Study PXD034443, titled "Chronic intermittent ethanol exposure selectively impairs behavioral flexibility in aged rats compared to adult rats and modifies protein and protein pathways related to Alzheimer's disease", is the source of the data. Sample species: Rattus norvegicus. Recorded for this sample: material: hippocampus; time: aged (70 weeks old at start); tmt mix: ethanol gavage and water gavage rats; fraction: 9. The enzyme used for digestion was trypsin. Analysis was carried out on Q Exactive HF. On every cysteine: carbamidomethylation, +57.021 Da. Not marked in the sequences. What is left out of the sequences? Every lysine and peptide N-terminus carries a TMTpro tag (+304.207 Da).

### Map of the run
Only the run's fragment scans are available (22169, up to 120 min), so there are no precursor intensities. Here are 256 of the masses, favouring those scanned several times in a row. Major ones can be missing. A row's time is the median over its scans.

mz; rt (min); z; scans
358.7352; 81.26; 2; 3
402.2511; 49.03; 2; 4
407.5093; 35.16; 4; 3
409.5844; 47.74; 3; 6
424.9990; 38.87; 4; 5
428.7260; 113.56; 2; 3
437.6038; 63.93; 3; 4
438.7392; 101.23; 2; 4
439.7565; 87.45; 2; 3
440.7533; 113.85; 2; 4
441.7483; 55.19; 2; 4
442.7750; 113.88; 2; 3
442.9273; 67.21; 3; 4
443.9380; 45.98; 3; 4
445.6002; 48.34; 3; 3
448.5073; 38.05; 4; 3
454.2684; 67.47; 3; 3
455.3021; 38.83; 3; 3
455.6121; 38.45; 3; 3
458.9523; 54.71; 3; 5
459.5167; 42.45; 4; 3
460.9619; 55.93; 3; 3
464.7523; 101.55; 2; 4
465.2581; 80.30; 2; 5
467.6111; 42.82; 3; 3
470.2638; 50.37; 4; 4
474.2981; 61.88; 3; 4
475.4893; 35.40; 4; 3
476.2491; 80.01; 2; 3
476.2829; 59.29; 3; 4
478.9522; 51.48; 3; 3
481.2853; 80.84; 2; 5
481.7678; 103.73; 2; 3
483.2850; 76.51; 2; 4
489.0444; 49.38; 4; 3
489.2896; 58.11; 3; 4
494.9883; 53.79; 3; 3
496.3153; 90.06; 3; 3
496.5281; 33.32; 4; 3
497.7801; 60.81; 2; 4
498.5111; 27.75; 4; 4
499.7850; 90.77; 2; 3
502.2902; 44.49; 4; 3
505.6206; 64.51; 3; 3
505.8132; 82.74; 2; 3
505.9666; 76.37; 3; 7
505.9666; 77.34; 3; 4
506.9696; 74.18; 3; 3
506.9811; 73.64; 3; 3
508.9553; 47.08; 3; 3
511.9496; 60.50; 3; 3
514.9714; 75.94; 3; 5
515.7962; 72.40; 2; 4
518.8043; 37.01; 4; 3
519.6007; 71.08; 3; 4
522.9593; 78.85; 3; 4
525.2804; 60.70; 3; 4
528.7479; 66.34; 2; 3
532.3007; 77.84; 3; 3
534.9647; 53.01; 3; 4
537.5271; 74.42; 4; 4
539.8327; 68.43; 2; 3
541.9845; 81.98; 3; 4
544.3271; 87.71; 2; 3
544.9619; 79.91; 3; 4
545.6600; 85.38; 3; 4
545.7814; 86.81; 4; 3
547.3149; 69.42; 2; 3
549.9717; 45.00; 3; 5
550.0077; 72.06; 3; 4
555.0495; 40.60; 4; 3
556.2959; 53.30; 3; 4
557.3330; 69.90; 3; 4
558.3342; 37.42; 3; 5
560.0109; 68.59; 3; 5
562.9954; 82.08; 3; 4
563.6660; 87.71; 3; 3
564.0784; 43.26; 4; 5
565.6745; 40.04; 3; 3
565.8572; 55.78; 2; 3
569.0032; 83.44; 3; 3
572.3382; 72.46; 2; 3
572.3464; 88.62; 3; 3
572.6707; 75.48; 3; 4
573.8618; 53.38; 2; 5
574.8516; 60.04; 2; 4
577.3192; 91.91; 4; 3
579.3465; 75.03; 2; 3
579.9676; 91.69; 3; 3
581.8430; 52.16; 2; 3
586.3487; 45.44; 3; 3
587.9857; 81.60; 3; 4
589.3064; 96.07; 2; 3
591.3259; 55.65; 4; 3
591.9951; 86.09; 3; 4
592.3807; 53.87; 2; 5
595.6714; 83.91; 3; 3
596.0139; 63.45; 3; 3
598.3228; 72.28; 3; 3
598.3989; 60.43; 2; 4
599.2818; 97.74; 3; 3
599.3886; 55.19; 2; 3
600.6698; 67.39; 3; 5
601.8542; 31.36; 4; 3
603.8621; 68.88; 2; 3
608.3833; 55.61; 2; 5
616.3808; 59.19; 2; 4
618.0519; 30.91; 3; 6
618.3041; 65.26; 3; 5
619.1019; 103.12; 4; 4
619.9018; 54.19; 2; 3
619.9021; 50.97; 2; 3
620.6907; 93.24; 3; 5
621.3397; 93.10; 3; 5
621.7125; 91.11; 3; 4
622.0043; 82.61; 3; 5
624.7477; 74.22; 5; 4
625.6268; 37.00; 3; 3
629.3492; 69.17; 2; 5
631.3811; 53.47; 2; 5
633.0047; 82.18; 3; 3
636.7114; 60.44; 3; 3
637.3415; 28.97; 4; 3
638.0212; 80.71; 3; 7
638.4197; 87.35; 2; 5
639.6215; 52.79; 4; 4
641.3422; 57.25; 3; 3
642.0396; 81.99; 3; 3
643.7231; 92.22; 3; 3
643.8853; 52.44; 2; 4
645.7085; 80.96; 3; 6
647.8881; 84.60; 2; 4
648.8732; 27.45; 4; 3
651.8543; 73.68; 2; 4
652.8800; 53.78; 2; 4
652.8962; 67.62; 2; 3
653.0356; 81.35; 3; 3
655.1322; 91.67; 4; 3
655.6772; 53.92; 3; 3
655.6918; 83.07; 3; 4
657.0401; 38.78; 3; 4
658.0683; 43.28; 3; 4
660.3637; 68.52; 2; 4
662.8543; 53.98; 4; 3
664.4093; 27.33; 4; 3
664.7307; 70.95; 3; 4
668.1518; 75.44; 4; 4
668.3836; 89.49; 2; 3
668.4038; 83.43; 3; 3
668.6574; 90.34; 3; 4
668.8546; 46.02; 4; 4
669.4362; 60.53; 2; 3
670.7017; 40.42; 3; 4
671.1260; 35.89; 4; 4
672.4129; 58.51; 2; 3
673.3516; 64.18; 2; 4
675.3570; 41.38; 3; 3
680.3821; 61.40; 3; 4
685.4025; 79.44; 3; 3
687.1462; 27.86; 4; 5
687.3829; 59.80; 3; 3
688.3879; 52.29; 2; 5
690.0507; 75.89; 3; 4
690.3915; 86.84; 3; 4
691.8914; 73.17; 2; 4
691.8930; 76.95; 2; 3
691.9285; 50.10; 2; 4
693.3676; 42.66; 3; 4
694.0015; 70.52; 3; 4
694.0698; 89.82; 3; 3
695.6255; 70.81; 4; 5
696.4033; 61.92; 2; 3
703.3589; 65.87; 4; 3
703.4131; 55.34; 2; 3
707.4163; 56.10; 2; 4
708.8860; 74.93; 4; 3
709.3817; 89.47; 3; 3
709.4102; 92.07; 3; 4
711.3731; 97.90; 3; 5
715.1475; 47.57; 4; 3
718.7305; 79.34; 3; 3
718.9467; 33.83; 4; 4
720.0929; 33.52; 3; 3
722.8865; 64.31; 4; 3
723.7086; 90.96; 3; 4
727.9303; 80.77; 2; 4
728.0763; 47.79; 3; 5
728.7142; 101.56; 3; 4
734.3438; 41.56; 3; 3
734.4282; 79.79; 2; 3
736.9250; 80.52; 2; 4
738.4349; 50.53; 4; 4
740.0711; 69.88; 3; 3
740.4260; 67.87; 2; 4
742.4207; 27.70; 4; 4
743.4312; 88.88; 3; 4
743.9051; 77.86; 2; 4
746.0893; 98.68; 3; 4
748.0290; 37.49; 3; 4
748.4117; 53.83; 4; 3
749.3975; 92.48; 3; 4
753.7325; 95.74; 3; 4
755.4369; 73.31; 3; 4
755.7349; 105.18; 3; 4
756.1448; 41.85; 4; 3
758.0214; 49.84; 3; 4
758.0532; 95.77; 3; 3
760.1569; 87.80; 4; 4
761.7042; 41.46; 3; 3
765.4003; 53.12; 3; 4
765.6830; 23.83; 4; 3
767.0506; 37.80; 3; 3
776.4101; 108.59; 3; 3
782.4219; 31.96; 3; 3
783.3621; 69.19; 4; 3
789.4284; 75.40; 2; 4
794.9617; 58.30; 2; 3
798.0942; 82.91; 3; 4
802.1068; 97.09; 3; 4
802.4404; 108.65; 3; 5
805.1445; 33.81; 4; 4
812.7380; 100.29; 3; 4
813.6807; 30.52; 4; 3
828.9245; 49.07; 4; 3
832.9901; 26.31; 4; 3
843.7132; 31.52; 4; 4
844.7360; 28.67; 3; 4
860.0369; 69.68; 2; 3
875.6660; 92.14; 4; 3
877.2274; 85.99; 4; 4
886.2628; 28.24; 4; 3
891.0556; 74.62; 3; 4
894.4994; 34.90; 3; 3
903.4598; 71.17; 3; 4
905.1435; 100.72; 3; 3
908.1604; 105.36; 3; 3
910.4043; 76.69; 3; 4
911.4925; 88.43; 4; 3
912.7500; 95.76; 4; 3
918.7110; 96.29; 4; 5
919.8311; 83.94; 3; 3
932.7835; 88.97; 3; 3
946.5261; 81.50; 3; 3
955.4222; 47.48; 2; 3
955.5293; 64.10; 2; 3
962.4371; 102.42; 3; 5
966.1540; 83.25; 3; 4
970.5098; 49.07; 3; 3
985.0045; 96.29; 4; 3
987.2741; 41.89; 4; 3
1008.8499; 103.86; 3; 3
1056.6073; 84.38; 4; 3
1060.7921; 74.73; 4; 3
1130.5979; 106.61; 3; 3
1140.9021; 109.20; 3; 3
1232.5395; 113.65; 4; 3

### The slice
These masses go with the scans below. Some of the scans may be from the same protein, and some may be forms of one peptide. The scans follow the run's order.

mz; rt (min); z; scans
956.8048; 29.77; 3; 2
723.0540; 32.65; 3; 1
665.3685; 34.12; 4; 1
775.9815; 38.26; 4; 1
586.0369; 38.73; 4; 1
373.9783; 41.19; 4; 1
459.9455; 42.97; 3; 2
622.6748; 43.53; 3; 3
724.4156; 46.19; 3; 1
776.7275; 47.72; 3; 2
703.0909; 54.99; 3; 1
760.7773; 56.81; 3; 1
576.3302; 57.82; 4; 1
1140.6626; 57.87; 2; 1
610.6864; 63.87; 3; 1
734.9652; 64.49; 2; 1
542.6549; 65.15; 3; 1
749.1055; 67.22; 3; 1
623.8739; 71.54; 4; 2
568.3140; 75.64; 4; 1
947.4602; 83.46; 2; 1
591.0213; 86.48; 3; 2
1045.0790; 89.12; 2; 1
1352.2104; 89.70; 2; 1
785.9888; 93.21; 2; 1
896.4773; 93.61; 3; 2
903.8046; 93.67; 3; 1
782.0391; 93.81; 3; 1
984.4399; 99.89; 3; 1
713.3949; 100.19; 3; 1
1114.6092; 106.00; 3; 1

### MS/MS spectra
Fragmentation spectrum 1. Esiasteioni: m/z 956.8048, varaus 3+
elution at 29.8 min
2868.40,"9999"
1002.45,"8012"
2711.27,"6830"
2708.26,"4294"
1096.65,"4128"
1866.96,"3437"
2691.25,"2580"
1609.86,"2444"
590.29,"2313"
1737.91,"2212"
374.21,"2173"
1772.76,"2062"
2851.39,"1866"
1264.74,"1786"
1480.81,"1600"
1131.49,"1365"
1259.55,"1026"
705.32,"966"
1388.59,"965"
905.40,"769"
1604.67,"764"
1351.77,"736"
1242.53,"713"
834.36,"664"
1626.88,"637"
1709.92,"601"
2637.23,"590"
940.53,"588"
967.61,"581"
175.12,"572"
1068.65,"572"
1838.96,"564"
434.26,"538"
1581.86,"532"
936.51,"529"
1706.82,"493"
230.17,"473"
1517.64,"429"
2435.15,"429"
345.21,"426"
Rank 1: EKTEPASEEQEPAEDTDQAR
Certainty: almost certain
Source protein: A-kinase anchor protein 12 (Akap12, Q5QD51)
Assignments:
175.12: y1
374.21: y3
434.26: b1
590.29: y5
705.32: y6
834.36: y7
905.40: y8
967.61: b3
1002.45: y9
1068.65: a4
1096.65: b4
1131.49: y10
1242.53: y11-NH3
1259.55: y11
1264.74: b6
1351.77: b7
1388.59: y12
1480.81: b8
1517.64: y13
1581.86: a9
1604.67: y14
1609.86: b9
1709.92: a10
1737.91: b10
1772.76: y16
1838.96: a11
1866.96: b11
2435.15: y19
2868.40: p

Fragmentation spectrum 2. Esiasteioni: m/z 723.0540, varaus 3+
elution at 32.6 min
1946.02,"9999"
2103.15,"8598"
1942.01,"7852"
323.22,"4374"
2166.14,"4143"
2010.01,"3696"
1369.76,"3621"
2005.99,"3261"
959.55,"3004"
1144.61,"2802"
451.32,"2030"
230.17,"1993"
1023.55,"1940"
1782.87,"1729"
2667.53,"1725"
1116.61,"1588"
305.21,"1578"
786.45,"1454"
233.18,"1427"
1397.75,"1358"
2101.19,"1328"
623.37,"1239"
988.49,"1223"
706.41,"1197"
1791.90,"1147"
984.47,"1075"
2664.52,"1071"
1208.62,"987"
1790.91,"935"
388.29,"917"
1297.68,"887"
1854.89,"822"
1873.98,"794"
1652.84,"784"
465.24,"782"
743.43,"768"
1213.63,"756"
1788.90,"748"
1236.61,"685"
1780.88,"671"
Rank 1: CSCKPGVM[+15.9949]GDK
Certainty: highly likely
Source protein: Laminin subunit gamma-1 (Lamc1, F1MAA7)
Assignments:
305.21: tag ion
451.32: y1
465.24: b1
623.37: y3
706.41: y4-CH4SO
959.55: y7-CH4SO
1023.55: y7
1116.61: a4
1144.61: b4
1369.76: a7
1397.75: b7
1652.84: b10-CH4SO

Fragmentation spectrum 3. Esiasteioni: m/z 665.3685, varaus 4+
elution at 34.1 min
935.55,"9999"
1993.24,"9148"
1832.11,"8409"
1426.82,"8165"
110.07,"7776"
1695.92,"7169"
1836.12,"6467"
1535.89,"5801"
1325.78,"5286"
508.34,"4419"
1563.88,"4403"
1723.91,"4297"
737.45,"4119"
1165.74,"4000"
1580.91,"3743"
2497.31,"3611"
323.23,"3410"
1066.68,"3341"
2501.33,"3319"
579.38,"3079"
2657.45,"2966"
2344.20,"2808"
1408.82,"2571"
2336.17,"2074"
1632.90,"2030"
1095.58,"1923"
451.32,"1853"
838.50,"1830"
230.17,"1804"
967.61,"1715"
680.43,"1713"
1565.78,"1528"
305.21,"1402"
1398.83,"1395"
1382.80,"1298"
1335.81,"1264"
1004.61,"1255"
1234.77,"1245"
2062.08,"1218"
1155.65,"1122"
Rank 1: TKEVVCTHCPTGTAGK
Certainty: almost certain
Source protein: Laminin subunit gamma-1 (Lamc1, F1MAA7)
Assignments:
110.07: imm H
305.21: tag ion
451.32: y1
508.34: y2
579.38: y3
680.43: y4
737.45: y5
838.50: y6
935.55: y7
967.61: b3
1066.68: b4
1095.58: y8
1165.74: b5
1325.78: b6
1398.83: a7
1408.82: b7-H2O
1426.82: b7
1535.89: a8
1563.88: b8
1695.92: a9
1723.91: b9
2062.08: b13-H2O

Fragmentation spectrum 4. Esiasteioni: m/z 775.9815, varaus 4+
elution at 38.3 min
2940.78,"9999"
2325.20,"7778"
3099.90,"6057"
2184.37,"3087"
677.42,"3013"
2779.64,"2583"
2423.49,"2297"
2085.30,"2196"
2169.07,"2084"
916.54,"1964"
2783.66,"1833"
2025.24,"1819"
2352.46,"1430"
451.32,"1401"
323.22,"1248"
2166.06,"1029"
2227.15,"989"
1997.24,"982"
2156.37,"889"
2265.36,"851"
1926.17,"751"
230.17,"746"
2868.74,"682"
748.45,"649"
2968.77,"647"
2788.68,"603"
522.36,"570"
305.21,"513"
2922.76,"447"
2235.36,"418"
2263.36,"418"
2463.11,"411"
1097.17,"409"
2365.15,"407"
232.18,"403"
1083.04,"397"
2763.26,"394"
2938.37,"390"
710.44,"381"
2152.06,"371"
Rank 1: EKPKKEEVPAAPEK
Certainty: highly likely
Source protein: Neurofilament heavy polypeptide (Nefh, P16884)
Assignments:
305.21: tag ion
451.32: y1
677.42: y3
748.45: y4
916.54: y6
2235.36: y12

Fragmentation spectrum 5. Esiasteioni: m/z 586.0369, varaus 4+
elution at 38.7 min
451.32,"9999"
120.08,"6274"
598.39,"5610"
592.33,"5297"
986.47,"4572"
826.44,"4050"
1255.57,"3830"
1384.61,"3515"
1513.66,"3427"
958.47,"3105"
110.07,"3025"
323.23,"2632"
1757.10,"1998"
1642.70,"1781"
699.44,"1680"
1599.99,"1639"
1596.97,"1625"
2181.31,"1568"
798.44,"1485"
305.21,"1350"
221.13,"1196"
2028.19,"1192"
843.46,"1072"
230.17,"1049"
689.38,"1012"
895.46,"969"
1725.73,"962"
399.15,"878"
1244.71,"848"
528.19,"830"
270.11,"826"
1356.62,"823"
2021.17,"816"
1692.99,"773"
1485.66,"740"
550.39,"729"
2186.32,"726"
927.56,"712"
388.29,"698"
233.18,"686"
Rank 1: TGEPHCPGDEEETFK
Certainty: almost certain
Source protein: Carboxypeptidase D (Cpd, Q9JHW1)
Assignments:
110.07: imm H
120.08: imm F
270.11: internal-PGD
305.21: tag ion
399.15: internal-PGDE
451.32: y1
528.19: internal-PGDEE
592.33: b3
598.39: y2
689.38: b4
699.44: y3
798.44: a5
826.44: b5
958.47: a6
986.47: b6
1255.57: b9
1356.62: a10
1384.61: b10
1485.66: a11
1513.66: b11
1642.70: b12
1725.73: b13-H2O

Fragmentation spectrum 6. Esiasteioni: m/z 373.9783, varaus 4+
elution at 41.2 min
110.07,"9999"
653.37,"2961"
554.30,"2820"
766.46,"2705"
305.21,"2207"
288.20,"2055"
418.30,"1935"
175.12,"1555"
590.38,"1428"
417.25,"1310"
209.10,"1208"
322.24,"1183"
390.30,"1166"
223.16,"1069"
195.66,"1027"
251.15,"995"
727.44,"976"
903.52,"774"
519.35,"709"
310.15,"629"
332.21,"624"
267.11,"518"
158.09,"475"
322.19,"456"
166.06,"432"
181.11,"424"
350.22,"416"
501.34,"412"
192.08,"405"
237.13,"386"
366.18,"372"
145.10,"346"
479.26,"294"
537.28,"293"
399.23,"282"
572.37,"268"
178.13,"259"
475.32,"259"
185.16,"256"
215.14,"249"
Rank 1: ITAHLVHELR
Certainty: almost certain
Source protein: 3-ketoacyl-CoA thiolase, mitochondrial (Acaa2, P13437)
Assignments:
110.07: imm H
158.09: y1-NH3
175.12: y1
181.11: internal-AH-CO
209.10: internal-AH
223.16: internal-HL-CO
237.13: internal-VH
251.15: internal-HL
267.11: internal-HE
288.20: y2
305.21: tag ion
310.15: internal-TAH
322.19: internal-AHL
350.22: internal-HLV
366.18: internal-VHE
390.30: a1
399.23: y3-H2O
417.25: y3
418.30: b1
479.26: internal-LVHE
501.34: b2-H2O
519.35: b2
537.28: y4-NH3
554.30: y4
572.37: b3-H2O
590.38: b3
653.37: y5
727.44: b4
766.46: y6
903.52: y7

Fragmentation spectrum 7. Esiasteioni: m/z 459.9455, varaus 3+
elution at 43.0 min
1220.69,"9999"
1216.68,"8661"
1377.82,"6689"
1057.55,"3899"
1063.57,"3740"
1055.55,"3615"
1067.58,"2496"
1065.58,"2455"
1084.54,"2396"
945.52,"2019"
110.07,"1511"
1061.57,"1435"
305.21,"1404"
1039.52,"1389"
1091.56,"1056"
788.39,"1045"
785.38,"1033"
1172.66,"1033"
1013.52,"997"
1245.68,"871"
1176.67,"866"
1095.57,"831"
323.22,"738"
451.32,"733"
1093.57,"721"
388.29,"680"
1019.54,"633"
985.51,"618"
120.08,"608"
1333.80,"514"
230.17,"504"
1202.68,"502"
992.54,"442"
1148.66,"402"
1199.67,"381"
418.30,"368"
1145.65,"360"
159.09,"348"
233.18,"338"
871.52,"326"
Rank 1: TTGIYSK
Certainty: highly likely
Source protein: Carboxypeptidase D (Cpd, Q9JHW1)
Assignments:
305.21: tag ion
451.32: y1
871.52: y5
1377.82: p

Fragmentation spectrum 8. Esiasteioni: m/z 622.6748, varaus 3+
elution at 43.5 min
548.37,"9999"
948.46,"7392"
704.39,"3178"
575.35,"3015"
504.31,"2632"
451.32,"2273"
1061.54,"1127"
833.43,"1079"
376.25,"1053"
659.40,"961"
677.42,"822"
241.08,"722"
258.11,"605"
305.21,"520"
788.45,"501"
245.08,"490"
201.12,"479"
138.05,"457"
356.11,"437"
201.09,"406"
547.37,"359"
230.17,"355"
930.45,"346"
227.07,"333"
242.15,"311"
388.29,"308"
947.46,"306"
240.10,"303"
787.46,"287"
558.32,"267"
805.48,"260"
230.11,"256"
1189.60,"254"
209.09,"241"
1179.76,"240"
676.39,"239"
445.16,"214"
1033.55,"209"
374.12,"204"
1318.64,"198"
Rank 1: AQAEEDLQEPK
Certainty: almost certain
Source protein: A-kinase anchor protein 12 (Akap12, Q5QD51)
Assignments:
201.09: internal-AE
227.07: internal-ED-H2O
230.11: internal-QE-CO
240.10: internal-QE-H2O
242.15: internal-LQ
245.08: internal-ED
258.11: internal-QE
305.21: tag ion
356.11: internal-EED-H2O
374.12: internal-EED
376.25: b1
445.16: internal-AEED
451.32: y1
504.31: b2
548.37: y2
558.32: b3-NH3
575.35: b3
659.40: y3-H2O
676.39: a4
677.42: y3
704.39: b4
787.46: y4-H2O
788.45: y4-NH3
833.43: b5
930.45: b6-H2O
948.46: b6
1033.55: a7
1061.54: b7
1189.60: b8
1318.64: b9

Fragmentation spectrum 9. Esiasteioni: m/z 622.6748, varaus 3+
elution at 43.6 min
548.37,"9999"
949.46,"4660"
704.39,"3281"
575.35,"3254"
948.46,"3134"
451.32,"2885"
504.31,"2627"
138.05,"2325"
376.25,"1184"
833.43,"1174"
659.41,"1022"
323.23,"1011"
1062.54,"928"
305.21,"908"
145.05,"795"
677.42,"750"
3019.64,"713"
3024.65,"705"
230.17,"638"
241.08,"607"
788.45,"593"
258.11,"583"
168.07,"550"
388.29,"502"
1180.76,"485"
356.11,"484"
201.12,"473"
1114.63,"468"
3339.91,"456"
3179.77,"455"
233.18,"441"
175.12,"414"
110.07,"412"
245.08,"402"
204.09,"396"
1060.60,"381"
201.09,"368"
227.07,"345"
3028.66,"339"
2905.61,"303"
The same precursor as scan 8 and at about the same time. Recurring here: scan 8's b2, b3, b4, b5, b6, y1, y2 and y3.
Rank 1: AQAEEDLQEPK
Certainty: almost certain
Source protein: A-kinase anchor protein 12 (Akap12, Q5QD51)
Assignments:
201.09: internal-AE
227.07: internal-ED-H2O
245.08: internal-ED
258.11: internal-QE
305.21: tag ion
376.25: b1
451.32: y1
504.31: b2
548.37: y2
575.35: b3
659.41: y3-H2O
677.42: y3
704.39: b4
788.45: y4-NH3
833.43: b5
948.46: b6

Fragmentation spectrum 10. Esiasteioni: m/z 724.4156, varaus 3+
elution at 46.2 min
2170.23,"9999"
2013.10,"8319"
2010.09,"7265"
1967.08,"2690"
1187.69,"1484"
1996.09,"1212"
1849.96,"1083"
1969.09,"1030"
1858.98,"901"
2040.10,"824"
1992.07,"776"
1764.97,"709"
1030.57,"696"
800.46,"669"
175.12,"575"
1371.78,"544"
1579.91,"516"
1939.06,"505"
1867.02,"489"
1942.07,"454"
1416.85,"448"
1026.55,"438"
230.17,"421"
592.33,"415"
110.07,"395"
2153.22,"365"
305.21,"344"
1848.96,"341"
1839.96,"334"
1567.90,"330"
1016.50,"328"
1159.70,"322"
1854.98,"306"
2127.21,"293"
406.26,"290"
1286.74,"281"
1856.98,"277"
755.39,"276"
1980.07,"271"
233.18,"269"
Rank 1: TGEYKPSPVNTLTR
Certainty: highly likely
Source protein: Protocadherin 7 (Pcdh7, A0A8I6AB03)
Assignments:
175.12: y1
305.21: tag ion
406.26: b1
592.33: b3
755.39: b4
800.46: y7
1159.70: a5
1187.69: b5
1371.78: b7
1416.85: y10
1567.90: b9
1579.91: y11
1764.97: b11-H2O

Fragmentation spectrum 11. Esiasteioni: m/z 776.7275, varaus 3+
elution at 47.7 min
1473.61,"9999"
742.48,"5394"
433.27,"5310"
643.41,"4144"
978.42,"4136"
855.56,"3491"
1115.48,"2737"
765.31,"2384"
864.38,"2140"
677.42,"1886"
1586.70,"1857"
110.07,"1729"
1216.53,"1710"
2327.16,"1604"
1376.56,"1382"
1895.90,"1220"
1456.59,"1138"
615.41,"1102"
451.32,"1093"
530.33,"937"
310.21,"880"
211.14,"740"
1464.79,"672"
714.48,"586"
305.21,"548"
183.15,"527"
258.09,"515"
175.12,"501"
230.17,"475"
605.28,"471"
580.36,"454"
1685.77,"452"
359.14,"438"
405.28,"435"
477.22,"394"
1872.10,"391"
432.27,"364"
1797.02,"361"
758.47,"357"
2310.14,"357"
Rank 1: QPLVLPCTHNVCQACAR
Certainty: almost certain
Source protein: Tripartite motif-containing protein 46 (Trim46, A0A0G2JXN2)
Assignments:
110.07: imm H
175.12: y1
183.15: internal-PL-CO
211.14: internal-PL
258.09: internal-PC
305.21: tag ion
310.21: internal-PLV
359.14: internal-PCT
405.28: a1
433.27: b1
477.22: y4
530.33: b2
605.28: y5
615.41: a3
643.41: b3
714.48: a4
742.48: b4
765.31: y6
855.56: b5
864.38: y7
978.42: y8
1115.48: y9
1216.53: y10
1376.56: y11
1456.59: y12-NH3
1464.79: b10
1473.61: y12
1586.70: y13
1685.77: y14
1895.90: y16

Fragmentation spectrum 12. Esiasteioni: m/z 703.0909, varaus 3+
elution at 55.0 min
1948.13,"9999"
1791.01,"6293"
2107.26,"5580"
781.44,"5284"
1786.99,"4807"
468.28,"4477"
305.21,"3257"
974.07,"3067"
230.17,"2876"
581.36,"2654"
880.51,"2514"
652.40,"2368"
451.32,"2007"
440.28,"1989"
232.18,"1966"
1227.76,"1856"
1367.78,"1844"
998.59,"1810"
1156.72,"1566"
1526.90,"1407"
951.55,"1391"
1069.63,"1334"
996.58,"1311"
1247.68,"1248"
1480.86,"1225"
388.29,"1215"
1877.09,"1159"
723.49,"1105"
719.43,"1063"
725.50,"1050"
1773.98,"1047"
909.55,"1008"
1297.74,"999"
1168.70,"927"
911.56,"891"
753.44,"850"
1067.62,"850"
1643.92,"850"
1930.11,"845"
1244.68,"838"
Rank 1: YLAEVASGEKK
Certainty: almost certain
Source protein: 14-3-3 protein eta (Ywhah, P68511)
Assignments:
305.21: tag ion
440.28: a1
451.32: y1
468.28: b1
581.36: b2
652.40: b3
719.43: y8-H2O++
753.44: a4
781.44: b4
880.51: b5
951.55: b6
1156.72: y5
1227.76: y6
1526.90: y9
2107.26: p

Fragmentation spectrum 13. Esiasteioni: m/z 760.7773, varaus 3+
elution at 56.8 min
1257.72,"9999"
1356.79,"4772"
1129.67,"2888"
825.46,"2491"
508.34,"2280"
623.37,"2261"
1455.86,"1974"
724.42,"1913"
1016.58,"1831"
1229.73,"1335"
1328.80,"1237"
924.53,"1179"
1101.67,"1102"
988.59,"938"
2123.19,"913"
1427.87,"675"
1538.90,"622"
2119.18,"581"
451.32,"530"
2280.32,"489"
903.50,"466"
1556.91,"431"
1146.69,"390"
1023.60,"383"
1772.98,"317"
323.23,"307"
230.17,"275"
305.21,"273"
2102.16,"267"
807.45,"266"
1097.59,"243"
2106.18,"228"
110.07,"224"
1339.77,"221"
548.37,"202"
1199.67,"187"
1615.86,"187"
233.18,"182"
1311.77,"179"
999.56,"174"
Rank 1: RPNSGSLIQVVTTDGK
Certainty: almost certain
Source protein: Dihydropteridine reductase (Qdpr, P11348)
Assignments:
305.21: tag ion
451.32: y1
508.34: y2
623.37: y3
724.42: y4
807.45: y5-H2O
825.46: y5
903.50: b6
924.53: y6
988.59: a7
999.56: b7-NH3
1016.58: b7
1023.60: y7
1101.67: a8
1129.67: b8
1229.73: a9
1257.72: b9
1328.80: a10
1339.77: b10-NH3
1356.79: b10
1427.87: a11
1455.86: b11
1538.90: b12-H2O
1556.91: b12
1772.98: b14
2280.32: p

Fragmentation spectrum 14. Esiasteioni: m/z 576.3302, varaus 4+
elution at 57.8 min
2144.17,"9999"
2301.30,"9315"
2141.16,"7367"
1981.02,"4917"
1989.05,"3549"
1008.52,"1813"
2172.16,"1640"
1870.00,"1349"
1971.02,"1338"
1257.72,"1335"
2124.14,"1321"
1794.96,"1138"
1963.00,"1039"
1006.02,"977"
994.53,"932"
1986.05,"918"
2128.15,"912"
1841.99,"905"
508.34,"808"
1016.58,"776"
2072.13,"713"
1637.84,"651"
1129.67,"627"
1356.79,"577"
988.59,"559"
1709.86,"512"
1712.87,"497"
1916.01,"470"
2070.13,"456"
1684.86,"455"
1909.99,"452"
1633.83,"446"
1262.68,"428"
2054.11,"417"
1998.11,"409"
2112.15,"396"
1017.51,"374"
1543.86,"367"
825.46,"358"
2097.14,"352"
Rank 1: RPNSGSLIQVVTTDGK with a sodium ion in place of a proton (+21.982 Da) (unlocalised)
Certainty: about even
Source protein: Dihydropteridine reductase (Qdpr, P11348), if the peptide is right
Assignments:
508.34: y2
988.59: a7
1016.58: b7
1129.67: b8
1257.72: b9
1356.79: b10
1543.86: y12
1794.96: b14
1841.99: y15

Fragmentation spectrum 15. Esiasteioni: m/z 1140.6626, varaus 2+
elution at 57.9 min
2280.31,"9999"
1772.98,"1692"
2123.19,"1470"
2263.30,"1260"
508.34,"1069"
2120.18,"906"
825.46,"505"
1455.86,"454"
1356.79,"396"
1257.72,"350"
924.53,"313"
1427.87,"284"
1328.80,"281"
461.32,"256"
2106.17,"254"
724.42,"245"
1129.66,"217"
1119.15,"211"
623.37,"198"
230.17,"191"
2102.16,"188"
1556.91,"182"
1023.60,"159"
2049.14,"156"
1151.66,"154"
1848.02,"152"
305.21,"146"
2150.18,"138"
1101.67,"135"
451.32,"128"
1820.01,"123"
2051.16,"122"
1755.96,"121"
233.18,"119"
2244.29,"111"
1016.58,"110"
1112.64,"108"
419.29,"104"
The same neutral mass as scan 13, at another charge. The peaks in common include that scan's b14, y1, y2, y3, y4, y5, y6 and y7.
Rank 1: RPNSGSLIQVVTTDGK
Certainty: almost certain
Source protein: Dihydropteridine reductase (Qdpr, P11348)
Assignments:
305.21: tag ion
451.32: y1
461.32: b1
508.34: y2
623.37: y3
724.42: y4
825.46: y5
924.53: y6
1016.58: b7
1023.60: y7
1101.67: a8
1112.64: b8-NH3
1129.66: b8
1151.66: y8
1257.72: b9
1328.80: a10
1356.79: b10
1427.87: a11
1455.86: b11
1556.91: b12
1755.96: b14-NH3
1772.98: b14
1820.01: y15
2280.31: p

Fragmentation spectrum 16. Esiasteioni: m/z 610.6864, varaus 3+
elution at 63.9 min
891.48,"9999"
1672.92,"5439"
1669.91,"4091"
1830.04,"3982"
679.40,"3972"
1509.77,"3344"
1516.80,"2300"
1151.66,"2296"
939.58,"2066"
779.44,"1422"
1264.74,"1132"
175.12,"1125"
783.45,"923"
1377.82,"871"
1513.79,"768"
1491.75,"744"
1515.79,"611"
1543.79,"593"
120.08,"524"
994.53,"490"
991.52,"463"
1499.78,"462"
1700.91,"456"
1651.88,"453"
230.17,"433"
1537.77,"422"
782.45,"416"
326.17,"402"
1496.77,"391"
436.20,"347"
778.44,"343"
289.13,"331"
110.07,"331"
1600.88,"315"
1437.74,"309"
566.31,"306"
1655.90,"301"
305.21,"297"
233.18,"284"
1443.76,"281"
Rank 1: SKDPDILFMR
Certainty: almost certain
Source protein: Ras GTPase-activating protein 1 (Rasa1, P50904)
Assignments:
120.08: imm F
175.12: y1
289.13: y2-NH3
305.21: tag ion
326.17: internal-PDI
436.20: y3-NH3
566.31: y4
679.40: y5
891.48: y7
939.58: b3
1151.66: b5
1264.74: b6
1377.82: b7
1830.04: p

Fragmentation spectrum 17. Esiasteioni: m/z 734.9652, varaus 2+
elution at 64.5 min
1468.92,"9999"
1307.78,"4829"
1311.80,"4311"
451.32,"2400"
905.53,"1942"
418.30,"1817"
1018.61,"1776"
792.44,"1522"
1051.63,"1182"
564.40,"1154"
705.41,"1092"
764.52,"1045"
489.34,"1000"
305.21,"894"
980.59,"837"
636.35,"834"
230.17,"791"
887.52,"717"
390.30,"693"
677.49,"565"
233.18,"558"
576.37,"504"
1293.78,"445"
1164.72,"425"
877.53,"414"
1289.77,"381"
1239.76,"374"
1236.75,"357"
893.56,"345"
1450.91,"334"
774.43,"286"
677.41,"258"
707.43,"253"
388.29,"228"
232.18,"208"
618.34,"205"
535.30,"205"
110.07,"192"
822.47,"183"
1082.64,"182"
Rank 1: LASESLIK
Certainty: almost certain
Source protein: Large ribosomal subunit protein uL1 (Rpl10a, P62907)
Assignments:
305.21: tag ion
390.30: a1
418.30: b1
451.32: y1
489.34: b2
564.40: y2
576.37: b3
677.41: a4
677.49: y3
705.41: b4
764.52: y4
774.43: b5-H2O
792.44: b5
877.53: a6
887.52: b6-H2O
893.56: y5
905.53: b6
980.59: y6
1018.61: b7
1051.63: y7
1468.92: p

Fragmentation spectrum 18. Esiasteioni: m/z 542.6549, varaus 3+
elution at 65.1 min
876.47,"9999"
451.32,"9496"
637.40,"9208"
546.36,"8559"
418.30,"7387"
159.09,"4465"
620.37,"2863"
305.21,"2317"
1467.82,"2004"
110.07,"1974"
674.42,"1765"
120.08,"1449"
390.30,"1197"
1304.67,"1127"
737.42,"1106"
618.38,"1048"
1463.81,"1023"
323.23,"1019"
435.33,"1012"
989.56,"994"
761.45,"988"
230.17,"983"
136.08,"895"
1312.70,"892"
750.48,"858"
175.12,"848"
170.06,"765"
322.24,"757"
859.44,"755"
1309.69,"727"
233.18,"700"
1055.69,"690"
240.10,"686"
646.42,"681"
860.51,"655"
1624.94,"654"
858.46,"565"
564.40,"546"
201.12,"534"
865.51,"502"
Rank 1: LQQSDIWK
Certainty: almost certain
Source protein: Heparan sulfate 2-O-sulfotransferase 1 (Hs2st1, G3V7N0)
Assignments:
159.09: imm W
305.21: tag ion
390.30: a1
418.30: b1
451.32: y1
546.36: b2
620.37: y2-NH3
637.40: y2
646.42: a3
674.42: b3
750.48: y3
761.45: b4
858.46: b5-H2O
859.44: b5-NH3
865.51: y4
876.47: b5
989.56: b6

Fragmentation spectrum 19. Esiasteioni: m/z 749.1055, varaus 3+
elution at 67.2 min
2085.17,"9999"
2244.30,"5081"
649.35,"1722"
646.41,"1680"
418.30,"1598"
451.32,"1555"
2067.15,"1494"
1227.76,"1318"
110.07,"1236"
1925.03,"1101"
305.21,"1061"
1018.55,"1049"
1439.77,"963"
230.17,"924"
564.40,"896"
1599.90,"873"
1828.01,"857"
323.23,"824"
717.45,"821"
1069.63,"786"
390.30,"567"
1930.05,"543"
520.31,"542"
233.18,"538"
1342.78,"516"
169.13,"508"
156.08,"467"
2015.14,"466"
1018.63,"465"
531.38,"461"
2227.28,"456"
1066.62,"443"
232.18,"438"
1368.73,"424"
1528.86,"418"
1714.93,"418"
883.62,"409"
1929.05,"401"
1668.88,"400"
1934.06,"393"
Rank 1: ILDAWDTNEKK
Certainty: almost certain
Source protein: Protein phosphatase 6, regulatory subunit 3 (Ppp6r3, A0ABK0LZ23)
Assignments:
305.21: tag ion
390.30: a1
418.30: b1
451.32: y1
531.38: b2
646.41: b3
717.45: b4
883.62: y2
1018.55: b6
1227.76: y5
1342.78: y6
1528.86: y7
1599.90: y8
1714.93: y9
1828.01: y10

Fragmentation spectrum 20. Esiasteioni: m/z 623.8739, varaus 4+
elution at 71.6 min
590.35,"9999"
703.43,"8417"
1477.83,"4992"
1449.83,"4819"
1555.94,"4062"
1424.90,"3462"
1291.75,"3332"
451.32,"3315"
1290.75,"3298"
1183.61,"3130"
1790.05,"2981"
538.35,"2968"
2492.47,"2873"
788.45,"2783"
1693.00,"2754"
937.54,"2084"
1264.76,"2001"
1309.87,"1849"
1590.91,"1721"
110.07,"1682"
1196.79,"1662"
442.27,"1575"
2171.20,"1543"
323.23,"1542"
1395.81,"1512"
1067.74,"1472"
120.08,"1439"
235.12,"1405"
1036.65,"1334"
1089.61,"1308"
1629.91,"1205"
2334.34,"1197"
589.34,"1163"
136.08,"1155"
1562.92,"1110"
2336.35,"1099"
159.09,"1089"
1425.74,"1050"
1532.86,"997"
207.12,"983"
Rank 1: AVDIPHMDIEALKK
Certainty: almost certain
Source protein: Large ribosomal subunit protein uL1 (Rpl10a, P62907)
Assignments:
110.07: imm H
207.12: internal-PH-CO
235.12: internal-PH
451.32: y1
590.35: b3
703.43: b4
937.54: b6
1067.74: y4
1183.61: b8
1196.79: y5
1309.87: y6
1424.90: y7
1425.74: b10
1555.94: y8
1693.00: y9
1790.05: y10
2492.47: p

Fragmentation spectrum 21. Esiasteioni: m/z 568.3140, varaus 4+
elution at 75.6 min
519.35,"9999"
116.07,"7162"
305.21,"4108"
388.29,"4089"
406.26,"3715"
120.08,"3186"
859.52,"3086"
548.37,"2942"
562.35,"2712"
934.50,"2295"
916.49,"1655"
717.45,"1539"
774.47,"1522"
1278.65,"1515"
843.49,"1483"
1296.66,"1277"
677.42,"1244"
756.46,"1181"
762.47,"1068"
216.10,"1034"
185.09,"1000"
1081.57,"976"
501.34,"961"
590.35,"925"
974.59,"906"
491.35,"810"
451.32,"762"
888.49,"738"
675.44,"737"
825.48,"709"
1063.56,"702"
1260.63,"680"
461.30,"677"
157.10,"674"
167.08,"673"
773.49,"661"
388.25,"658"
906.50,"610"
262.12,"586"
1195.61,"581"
Rank 1: TLPTGCFNTPSIEKP
Certainty: almost certain
Source protein: Laminin subunit gamma-1 (Lamc1, F1MAA7)
Assignments:
116.07: y1
120.08: imm F
157.10: internal-PS-CO
167.08: internal-PS-H2O
185.09: internal-PS
216.10: internal-NT
262.12: internal-FN
305.21: tag ion
406.26: b1
491.35: a2
501.34: b2-H2O
519.35: b2
548.37: y2
562.35: internal-EK
675.44: internal-IEK
677.42: y3
717.45: b4
756.46: b5-H2O
762.47: internal-SIEK
774.47: b5
859.52: y5-H2O
906.50: a6
916.49: b6-H2O
934.50: b6
974.59: y6
1063.56: b7-H2O
1081.57: b7
1195.61: b8
1278.65: b9-H2O
1296.66: b9

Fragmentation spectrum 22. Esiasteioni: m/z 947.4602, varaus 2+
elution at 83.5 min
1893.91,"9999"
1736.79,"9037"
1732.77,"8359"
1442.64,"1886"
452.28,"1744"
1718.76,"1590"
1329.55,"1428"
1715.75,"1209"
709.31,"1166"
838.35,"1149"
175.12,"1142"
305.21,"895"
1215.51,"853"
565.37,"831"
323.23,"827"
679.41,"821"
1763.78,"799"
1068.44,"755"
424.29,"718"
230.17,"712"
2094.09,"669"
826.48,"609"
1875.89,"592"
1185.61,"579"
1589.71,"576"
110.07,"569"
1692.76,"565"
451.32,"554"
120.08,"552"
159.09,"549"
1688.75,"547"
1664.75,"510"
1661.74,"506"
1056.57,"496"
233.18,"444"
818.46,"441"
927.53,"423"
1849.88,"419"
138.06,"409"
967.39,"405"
Rank 1: FLNFTEECTSWR
Certainty: almost certain
Source protein: von Willebrand factor A domain-containing protein 8 (Vwa8, A0A0G2K3W1)
Assignments:
120.08: imm F
159.09: imm W
175.12: y1
305.21: tag ion
424.29: a1
452.28: b1
565.37: b2
679.41: b3
709.31: y5
826.48: b4
838.35: y6
927.53: b5
967.39: y7
1056.57: b6
1068.44: y8
1185.61: b7
1215.51: y9
1329.55: y10
1442.64: y11
1893.91: p

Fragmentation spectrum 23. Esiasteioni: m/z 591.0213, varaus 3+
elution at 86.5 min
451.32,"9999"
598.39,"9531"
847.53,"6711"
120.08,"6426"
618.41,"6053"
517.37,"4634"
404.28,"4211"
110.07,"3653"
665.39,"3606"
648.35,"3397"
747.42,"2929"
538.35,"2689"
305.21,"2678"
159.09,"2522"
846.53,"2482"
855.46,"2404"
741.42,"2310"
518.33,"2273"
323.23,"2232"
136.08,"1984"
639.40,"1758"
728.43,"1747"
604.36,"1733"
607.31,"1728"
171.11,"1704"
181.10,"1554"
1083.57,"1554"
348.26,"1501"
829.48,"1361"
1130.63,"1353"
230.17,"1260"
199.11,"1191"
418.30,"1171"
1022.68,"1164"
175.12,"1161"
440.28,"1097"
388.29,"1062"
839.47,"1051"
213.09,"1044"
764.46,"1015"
Rank 1: VLTIDPTEFK
Certainty: almost certain
Source protein: Coatomer subunit alpha (Copa, G3V6T1)
Assignments:
120.08: imm F
305.21: tag ion
404.28: b1
451.32: y1
517.37: b2
598.39: y2
618.41: b3
846.53: b5

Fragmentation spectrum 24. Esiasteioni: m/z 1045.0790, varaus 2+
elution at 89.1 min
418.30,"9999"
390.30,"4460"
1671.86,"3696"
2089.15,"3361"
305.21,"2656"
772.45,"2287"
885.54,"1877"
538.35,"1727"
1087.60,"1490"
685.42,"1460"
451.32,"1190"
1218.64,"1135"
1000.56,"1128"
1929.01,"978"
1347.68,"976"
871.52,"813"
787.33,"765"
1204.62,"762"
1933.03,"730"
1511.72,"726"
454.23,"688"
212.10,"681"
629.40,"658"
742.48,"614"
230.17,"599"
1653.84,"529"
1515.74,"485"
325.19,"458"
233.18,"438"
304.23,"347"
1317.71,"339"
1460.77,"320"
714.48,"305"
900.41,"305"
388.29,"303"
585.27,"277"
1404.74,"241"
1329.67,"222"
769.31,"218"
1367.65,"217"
Rank 1: IPNIEMSDLSFSK
Certainty: almost certain
Source protein: Beta-2-microglobulin (B2m, P07151)
Assignments:
212.10: internal-PN
305.21: tag ion
325.19: internal-PNI
390.30: a1
418.30: b1
451.32: y1
454.23: internal-PNIE
538.35: y2
585.27: internal-PNIEM
629.40: b3
685.42: y3
714.48: a4
742.48: b4
772.45: y4
871.52: b5
885.54: y5
1000.56: y6
1087.60: y7
1204.62: b8
1218.64: y8
1317.71: b9
1329.67: y9-H2O
1347.68: y9
1404.74: b10
1460.77: y10
1653.84: y12-H2O
1671.86: y12
2089.15: p

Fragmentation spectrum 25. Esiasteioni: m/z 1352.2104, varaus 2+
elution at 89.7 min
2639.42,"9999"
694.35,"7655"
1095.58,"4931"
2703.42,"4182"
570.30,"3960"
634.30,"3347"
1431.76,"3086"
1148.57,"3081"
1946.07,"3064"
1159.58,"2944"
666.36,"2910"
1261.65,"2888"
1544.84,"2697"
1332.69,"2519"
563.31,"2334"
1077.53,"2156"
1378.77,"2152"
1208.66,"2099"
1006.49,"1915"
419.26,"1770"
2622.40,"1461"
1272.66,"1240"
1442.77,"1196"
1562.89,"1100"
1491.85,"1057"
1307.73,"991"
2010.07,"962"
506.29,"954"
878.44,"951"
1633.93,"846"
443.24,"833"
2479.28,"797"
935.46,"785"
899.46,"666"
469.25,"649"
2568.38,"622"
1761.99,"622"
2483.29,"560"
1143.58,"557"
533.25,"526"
Rank 1: NSGMPSGAAAIAVLPVTLDTPM[+15.9949]NR
Certainty: almost certain
Source protein: Dihydropteridine reductase (Qdpr, P11348)
Assignments:
419.26: b1
469.25: y4-CH4SO
506.29: b2
533.25: y4
563.31: b3
570.30: y5-CH4SO
634.30: y5
666.36: a4
694.35: b4
878.44: b6
899.46: y8-CH4SO
935.46: b7
1006.49: b8
1077.53: b9
1095.58: y10-CH4SO
1148.57: b10
1159.58: y10
1208.66: y11-CH4SO
1261.65: b11
1272.66: y11
1307.73: y12-CH4SO
1332.69: b12
1378.77: y13-CH4SO
1431.76: b13
1442.77: y13
1491.85: y14-CH4SO
1544.84: b14
1562.89: y15-CH4SO
1633.93: y16-CH4SO
1761.99: y18-CH4SO
1946.07: y20-CH4SO
2010.07: y20
2703.42: p

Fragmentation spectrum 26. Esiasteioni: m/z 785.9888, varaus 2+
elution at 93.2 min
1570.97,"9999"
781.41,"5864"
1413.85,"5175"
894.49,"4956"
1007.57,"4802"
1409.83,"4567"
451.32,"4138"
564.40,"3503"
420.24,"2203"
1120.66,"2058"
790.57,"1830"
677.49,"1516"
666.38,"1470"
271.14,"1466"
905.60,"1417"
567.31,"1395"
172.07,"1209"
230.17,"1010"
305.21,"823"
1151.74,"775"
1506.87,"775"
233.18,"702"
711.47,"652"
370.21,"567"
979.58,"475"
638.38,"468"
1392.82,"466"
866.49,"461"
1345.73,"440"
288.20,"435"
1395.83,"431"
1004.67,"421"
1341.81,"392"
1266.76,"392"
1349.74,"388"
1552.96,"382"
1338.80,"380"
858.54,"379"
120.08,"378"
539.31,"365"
Rank 1: DFVDLIIK
Certainty: almost certain
Source protein: Protein phosphatase 6, regulatory subunit 3 (Ppp6r3, A0ABK0LZ23)
Assignments:
120.08: imm F
305.21: tag ion
420.24: b1
451.32: y1
539.31: a2
564.40: y2
567.31: b2
638.38: a3
666.38: b3
677.49: y3
781.41: b4
790.57: y4
866.49: a5
894.49: b5
905.60: y5
979.58: a6
1004.67: y6
1007.57: b6
1120.66: b7
1151.74: y7
1570.97: p

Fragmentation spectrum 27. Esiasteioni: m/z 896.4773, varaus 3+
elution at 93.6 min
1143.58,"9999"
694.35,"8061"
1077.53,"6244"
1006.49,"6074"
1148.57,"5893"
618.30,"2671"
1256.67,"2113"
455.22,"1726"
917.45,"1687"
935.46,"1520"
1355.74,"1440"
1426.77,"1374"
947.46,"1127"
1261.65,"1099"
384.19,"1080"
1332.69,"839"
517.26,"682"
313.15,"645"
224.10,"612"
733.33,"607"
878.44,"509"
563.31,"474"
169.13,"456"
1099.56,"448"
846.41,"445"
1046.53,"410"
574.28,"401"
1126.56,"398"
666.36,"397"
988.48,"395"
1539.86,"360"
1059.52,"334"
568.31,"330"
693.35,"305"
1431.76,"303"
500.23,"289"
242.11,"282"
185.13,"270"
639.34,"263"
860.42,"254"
Compared with scan 25, the neutral mass is about 16.00 Da lighter. Shared peaks include scan 25's b6, b7, b8, b9, b10, b11, b12 and b13. Shifted by that mass: that scan's y4 to 517.26, y5 to 618.30, y10 to 1143.58, y11 to 1256.67, y13 to 1426.77.
Rank 1: NSGMPSGAAAIAVLPVTLDTPMNR
Certainty: almost certain
Source protein: Dihydropteridine reductase (Qdpr, P11348)
Assignments:
185.13: internal-AI
224.10: internal-PSG-H2O
242.11: internal-PSG
313.15: internal-PSGA
384.19: internal-PSGAA
455.22: internal-PSGAAA
500.23: y4-NH3
517.26: y4
563.31: b3
618.30: y5
666.36: a4
694.35: b4
733.33: y6
846.41: y7
860.42: b6-H2O
878.44: b6
917.45: b7-H2O
935.46: b7
947.46: y8
988.48: b8-H2O
1006.49: b8
1046.53: y9
1059.52: b9-H2O
1077.53: b9
1126.56: y10-NH3
1143.58: y10
1148.57: b10
1256.67: y11
1261.65: b11
1332.69: b12
1355.74: y12
1426.77: y13
1431.76: b13
1539.86: y14

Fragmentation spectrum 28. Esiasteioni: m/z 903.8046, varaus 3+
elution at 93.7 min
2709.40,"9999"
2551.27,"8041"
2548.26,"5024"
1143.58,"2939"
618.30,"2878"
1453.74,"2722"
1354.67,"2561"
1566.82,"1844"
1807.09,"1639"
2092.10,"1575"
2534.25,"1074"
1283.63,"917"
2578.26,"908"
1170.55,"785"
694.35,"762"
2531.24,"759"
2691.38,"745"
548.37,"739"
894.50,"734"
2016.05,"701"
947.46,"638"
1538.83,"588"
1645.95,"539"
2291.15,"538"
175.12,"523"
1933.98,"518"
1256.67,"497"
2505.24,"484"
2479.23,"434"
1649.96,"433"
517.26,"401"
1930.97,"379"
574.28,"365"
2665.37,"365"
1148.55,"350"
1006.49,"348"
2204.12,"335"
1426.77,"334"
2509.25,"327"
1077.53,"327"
Rank 1: not identified

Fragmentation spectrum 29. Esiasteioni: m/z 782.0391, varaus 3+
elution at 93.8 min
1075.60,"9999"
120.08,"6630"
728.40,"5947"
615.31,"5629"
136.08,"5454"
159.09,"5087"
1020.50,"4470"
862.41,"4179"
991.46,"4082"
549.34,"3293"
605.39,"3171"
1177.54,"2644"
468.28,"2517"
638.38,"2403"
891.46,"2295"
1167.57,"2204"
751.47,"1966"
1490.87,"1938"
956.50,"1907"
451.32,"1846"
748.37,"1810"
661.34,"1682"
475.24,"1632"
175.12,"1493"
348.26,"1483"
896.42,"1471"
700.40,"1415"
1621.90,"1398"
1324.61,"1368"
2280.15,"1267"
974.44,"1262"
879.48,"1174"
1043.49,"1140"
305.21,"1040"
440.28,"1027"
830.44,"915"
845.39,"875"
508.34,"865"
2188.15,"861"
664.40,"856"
Rank 1: YM[+15.9949]IYEFWENSSVWNR
Certainty: almost certain
Source protein: N-terminal EF-hand calcium-binding protein 1 (Necab1, Q9ESB5)
Assignments:
120.08: imm F
136.08: imm Y
159.09: imm W
175.12: y1
305.21: tag ion
440.28: a1
468.28: b1
475.24: y3
615.31: b2
661.34: y5
664.40: b3-CH4SO
700.40: a3
728.40: b3
748.37: y6
845.39: y7-NH3
862.41: y7
891.46: b4
956.50: b5-CH4SO
974.44: y8-NH3
991.46: y8
1020.50: b5
1167.57: b6
1177.54: y9
1324.61: y10

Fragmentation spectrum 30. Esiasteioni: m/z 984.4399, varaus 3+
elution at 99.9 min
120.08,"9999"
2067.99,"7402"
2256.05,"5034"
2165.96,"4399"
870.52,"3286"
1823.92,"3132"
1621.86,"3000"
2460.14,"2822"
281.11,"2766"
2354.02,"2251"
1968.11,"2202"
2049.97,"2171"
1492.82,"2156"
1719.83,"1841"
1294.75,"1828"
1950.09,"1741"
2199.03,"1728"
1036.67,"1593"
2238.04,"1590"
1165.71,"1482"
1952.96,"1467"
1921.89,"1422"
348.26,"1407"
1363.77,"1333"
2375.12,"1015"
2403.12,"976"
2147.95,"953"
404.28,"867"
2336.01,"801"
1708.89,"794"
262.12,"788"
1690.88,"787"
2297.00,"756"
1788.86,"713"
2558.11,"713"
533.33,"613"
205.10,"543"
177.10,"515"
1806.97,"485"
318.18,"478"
Rank 1: unassigned

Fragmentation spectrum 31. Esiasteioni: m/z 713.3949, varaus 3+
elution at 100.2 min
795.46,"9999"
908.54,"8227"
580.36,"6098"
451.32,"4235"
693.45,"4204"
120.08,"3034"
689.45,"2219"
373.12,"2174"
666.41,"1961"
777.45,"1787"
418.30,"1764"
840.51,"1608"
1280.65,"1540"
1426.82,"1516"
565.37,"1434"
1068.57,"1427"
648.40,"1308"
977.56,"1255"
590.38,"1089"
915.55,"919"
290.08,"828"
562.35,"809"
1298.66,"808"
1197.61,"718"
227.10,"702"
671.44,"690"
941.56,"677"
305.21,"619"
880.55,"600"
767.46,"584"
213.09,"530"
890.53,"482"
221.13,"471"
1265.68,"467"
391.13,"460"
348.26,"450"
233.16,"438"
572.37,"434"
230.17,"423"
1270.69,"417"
Rank 1: IFTELCETFLEK
Certainty: almost certain
Source protein: Transportin 3 (Tnpo3, D4AAM0)
Assignments:
120.08: imm F
290.08: internal-CE
305.21: tag ion
373.12: internal-CET-H2O
391.13: internal-CET
418.30: b1
451.32: y1
562.35: y2-H2O
565.37: b2
580.36: y2
648.40: b3-H2O
666.41: b3
693.45: y3
767.46: a4
777.45: b4-H2O
795.46: b4
840.51: y4
880.55: a5
890.53: b5-H2O
908.54: b5
941.56: y5
1068.57: b6
1197.61: b7
1280.65: b8-H2O
1298.66: b8

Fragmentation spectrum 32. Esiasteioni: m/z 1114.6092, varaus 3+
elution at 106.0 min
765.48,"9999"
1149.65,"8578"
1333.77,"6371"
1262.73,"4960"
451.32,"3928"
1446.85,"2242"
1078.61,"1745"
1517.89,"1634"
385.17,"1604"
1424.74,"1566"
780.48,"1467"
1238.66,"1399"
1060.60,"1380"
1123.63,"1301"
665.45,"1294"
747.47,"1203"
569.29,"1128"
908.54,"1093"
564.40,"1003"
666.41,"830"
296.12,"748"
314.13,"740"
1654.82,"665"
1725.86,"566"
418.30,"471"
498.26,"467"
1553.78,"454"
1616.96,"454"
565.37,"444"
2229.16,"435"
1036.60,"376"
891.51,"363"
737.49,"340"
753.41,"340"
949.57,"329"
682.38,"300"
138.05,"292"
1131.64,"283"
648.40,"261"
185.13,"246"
Rank 1: LFTVPSEALAIAVATEWDSQQDTIK
Certainty: almost certain
Source protein: ATP synthase mitochondrial F1 complex assembly factor 2 (Atpaf2, A0ABK0LH14)
Assignments:
185.13: internal-AL
296.12: internal-PSE-H2O
314.13: internal-PSE
385.17: internal-PSEA
418.30: b1
451.32: y1
498.26: internal-PSEAL
564.40: y2
565.37: b2
569.29: internal-PSEALA
648.40: b3-H2O
665.45: y3
666.41: b3
737.49: a4
747.47: b4-H2O
765.48: b4
780.48: y4
891.51: y5-NH3
908.54: y5
949.57: b6
1036.60: y6
1060.60: b7-H2O
1078.61: b7
1123.63: y7
1131.64: b8-H2O
1149.65: b8
1238.66: y8
1262.73: b9
1333.77: b10
1424.74: y9
1446.85: b11
1517.89: b12
1553.78: y10
1616.96: b13
1654.82: y11
1725.86: y12

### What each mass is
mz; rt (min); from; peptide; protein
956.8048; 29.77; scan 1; EKTEPASEEQEPAEDTDQAR; Akap12
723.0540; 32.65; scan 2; CSCKPGVM[+15.9949]GDK; Lamc1
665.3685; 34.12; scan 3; TKEVVCTHCPTGTAGK; Lamc1
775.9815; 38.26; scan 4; EKPKKEEVPAAPEK; Nefh
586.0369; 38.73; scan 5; TGEPHCPGDEEETFK; Cpd
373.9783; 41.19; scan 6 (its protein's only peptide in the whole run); ITAHLVHELR; Acaa2 (rests on one peptide)
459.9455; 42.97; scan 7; TTGIYSK; Cpd
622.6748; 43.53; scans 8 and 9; AQAEEDLQEPK; Akap12
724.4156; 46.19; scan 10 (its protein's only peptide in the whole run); TGEYKPSPVNTLTR; Pcdh7 (rests on one peptide)
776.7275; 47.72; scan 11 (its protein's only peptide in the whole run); QPLVLPCTHNVCQACAR; Trim46 (rests on one peptide)
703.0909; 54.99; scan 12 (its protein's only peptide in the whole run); YLAEVASGEKK; Ywhah (rests on one peptide)
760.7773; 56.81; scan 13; RPNSGSLIQVVTTDGK; Qdpr
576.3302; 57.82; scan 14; RPNSGSLIQVVTTDGK with a sodium ion in place of a proton (+21.982 Da); the site is not settled (only a guess); Qdpr, if the peptide is right
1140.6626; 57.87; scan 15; RPNSGSLIQVVTTDGK; Qdpr
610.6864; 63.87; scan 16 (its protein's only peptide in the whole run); SKDPDILFMR; Rasa1 (rests on one peptide)
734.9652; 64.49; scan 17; LASESLIK; Rpl10a
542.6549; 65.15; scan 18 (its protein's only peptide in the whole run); LQQSDIWK; Hs2st1 (rests on one peptide)
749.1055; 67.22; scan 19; ILDAWDTNEKK; Ppp6r3
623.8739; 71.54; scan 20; AVDIPHMDIEALKK; Rpl10a
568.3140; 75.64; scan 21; TLPTGCFNTPSIEKP; Lamc1
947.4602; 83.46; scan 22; FLNFTEECTSWR; Vwa8
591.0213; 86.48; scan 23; VLTIDPTEFK; Copa
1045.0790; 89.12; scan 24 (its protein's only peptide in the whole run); IPNIEMSDLSFSK; B2m (rests on one peptide)
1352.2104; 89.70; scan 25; NSGMPSGAAAIAVLPVTLDTPM[+15.9949]NR; Qdpr
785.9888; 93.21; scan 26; DFVDLIIK; Ppp6r3
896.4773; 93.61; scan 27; NSGMPSGAAAIAVLPVTLDTPMNR; Qdpr
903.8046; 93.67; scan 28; unknown; -
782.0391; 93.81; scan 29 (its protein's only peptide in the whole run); YM[+15.9949]IYEFWENSSVWNR; Necab1 (rests on one peptide)
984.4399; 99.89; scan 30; unknown; -
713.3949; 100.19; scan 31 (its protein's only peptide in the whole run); IFTELCETFLEK; Tnpo3 (rests on one peptide)
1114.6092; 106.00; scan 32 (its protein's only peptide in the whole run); LFTVPSEALAIAVATEWDSQQDTIK; Atpaf2 (rests on one peptide)

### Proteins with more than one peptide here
- Scans 1, 8 and 9: 2 peptides of A-kinase anchor protein 12 (Akap12, Q5QD51). These scans cover residues 329-348 and 1671-1681 of its 1687 residues.
- Scans 2, 3 and 21: 3 peptides of Laminin subunit gamma-1 (Lamc1, F1MAA7). These scans cover residues 414-424, 785-800 and 1593-1607 of its 1607 residues.
- Scans 5 and 7: 2 peptides of Carboxypeptidase D (Cpd, Q9JHW1). These scans cover residues 275-281 and 304-318 of its 1378 residues.
- Scans 13, 15, 25 and 27: 2 peptides of Dihydropteridine reductase (Qdpr, P11348). These scans cover residues 165-188 and 218-233 of its 241 residues. Scan 14 may belong here too.
- Scans 17 and 20: 2 peptides of Large ribosomal subunit protein uL1 (Rpl10a, P62907). These scans cover residues 79-92 and 111-118 of its 217 residues.
- Scans 19 and 26: 2 peptides of Protein phosphatase 6, regulatory subunit 3 (Ppp6r3, A0ABK0LZ23). These scans cover residues 148-155 and 437-447 of its 879 residues.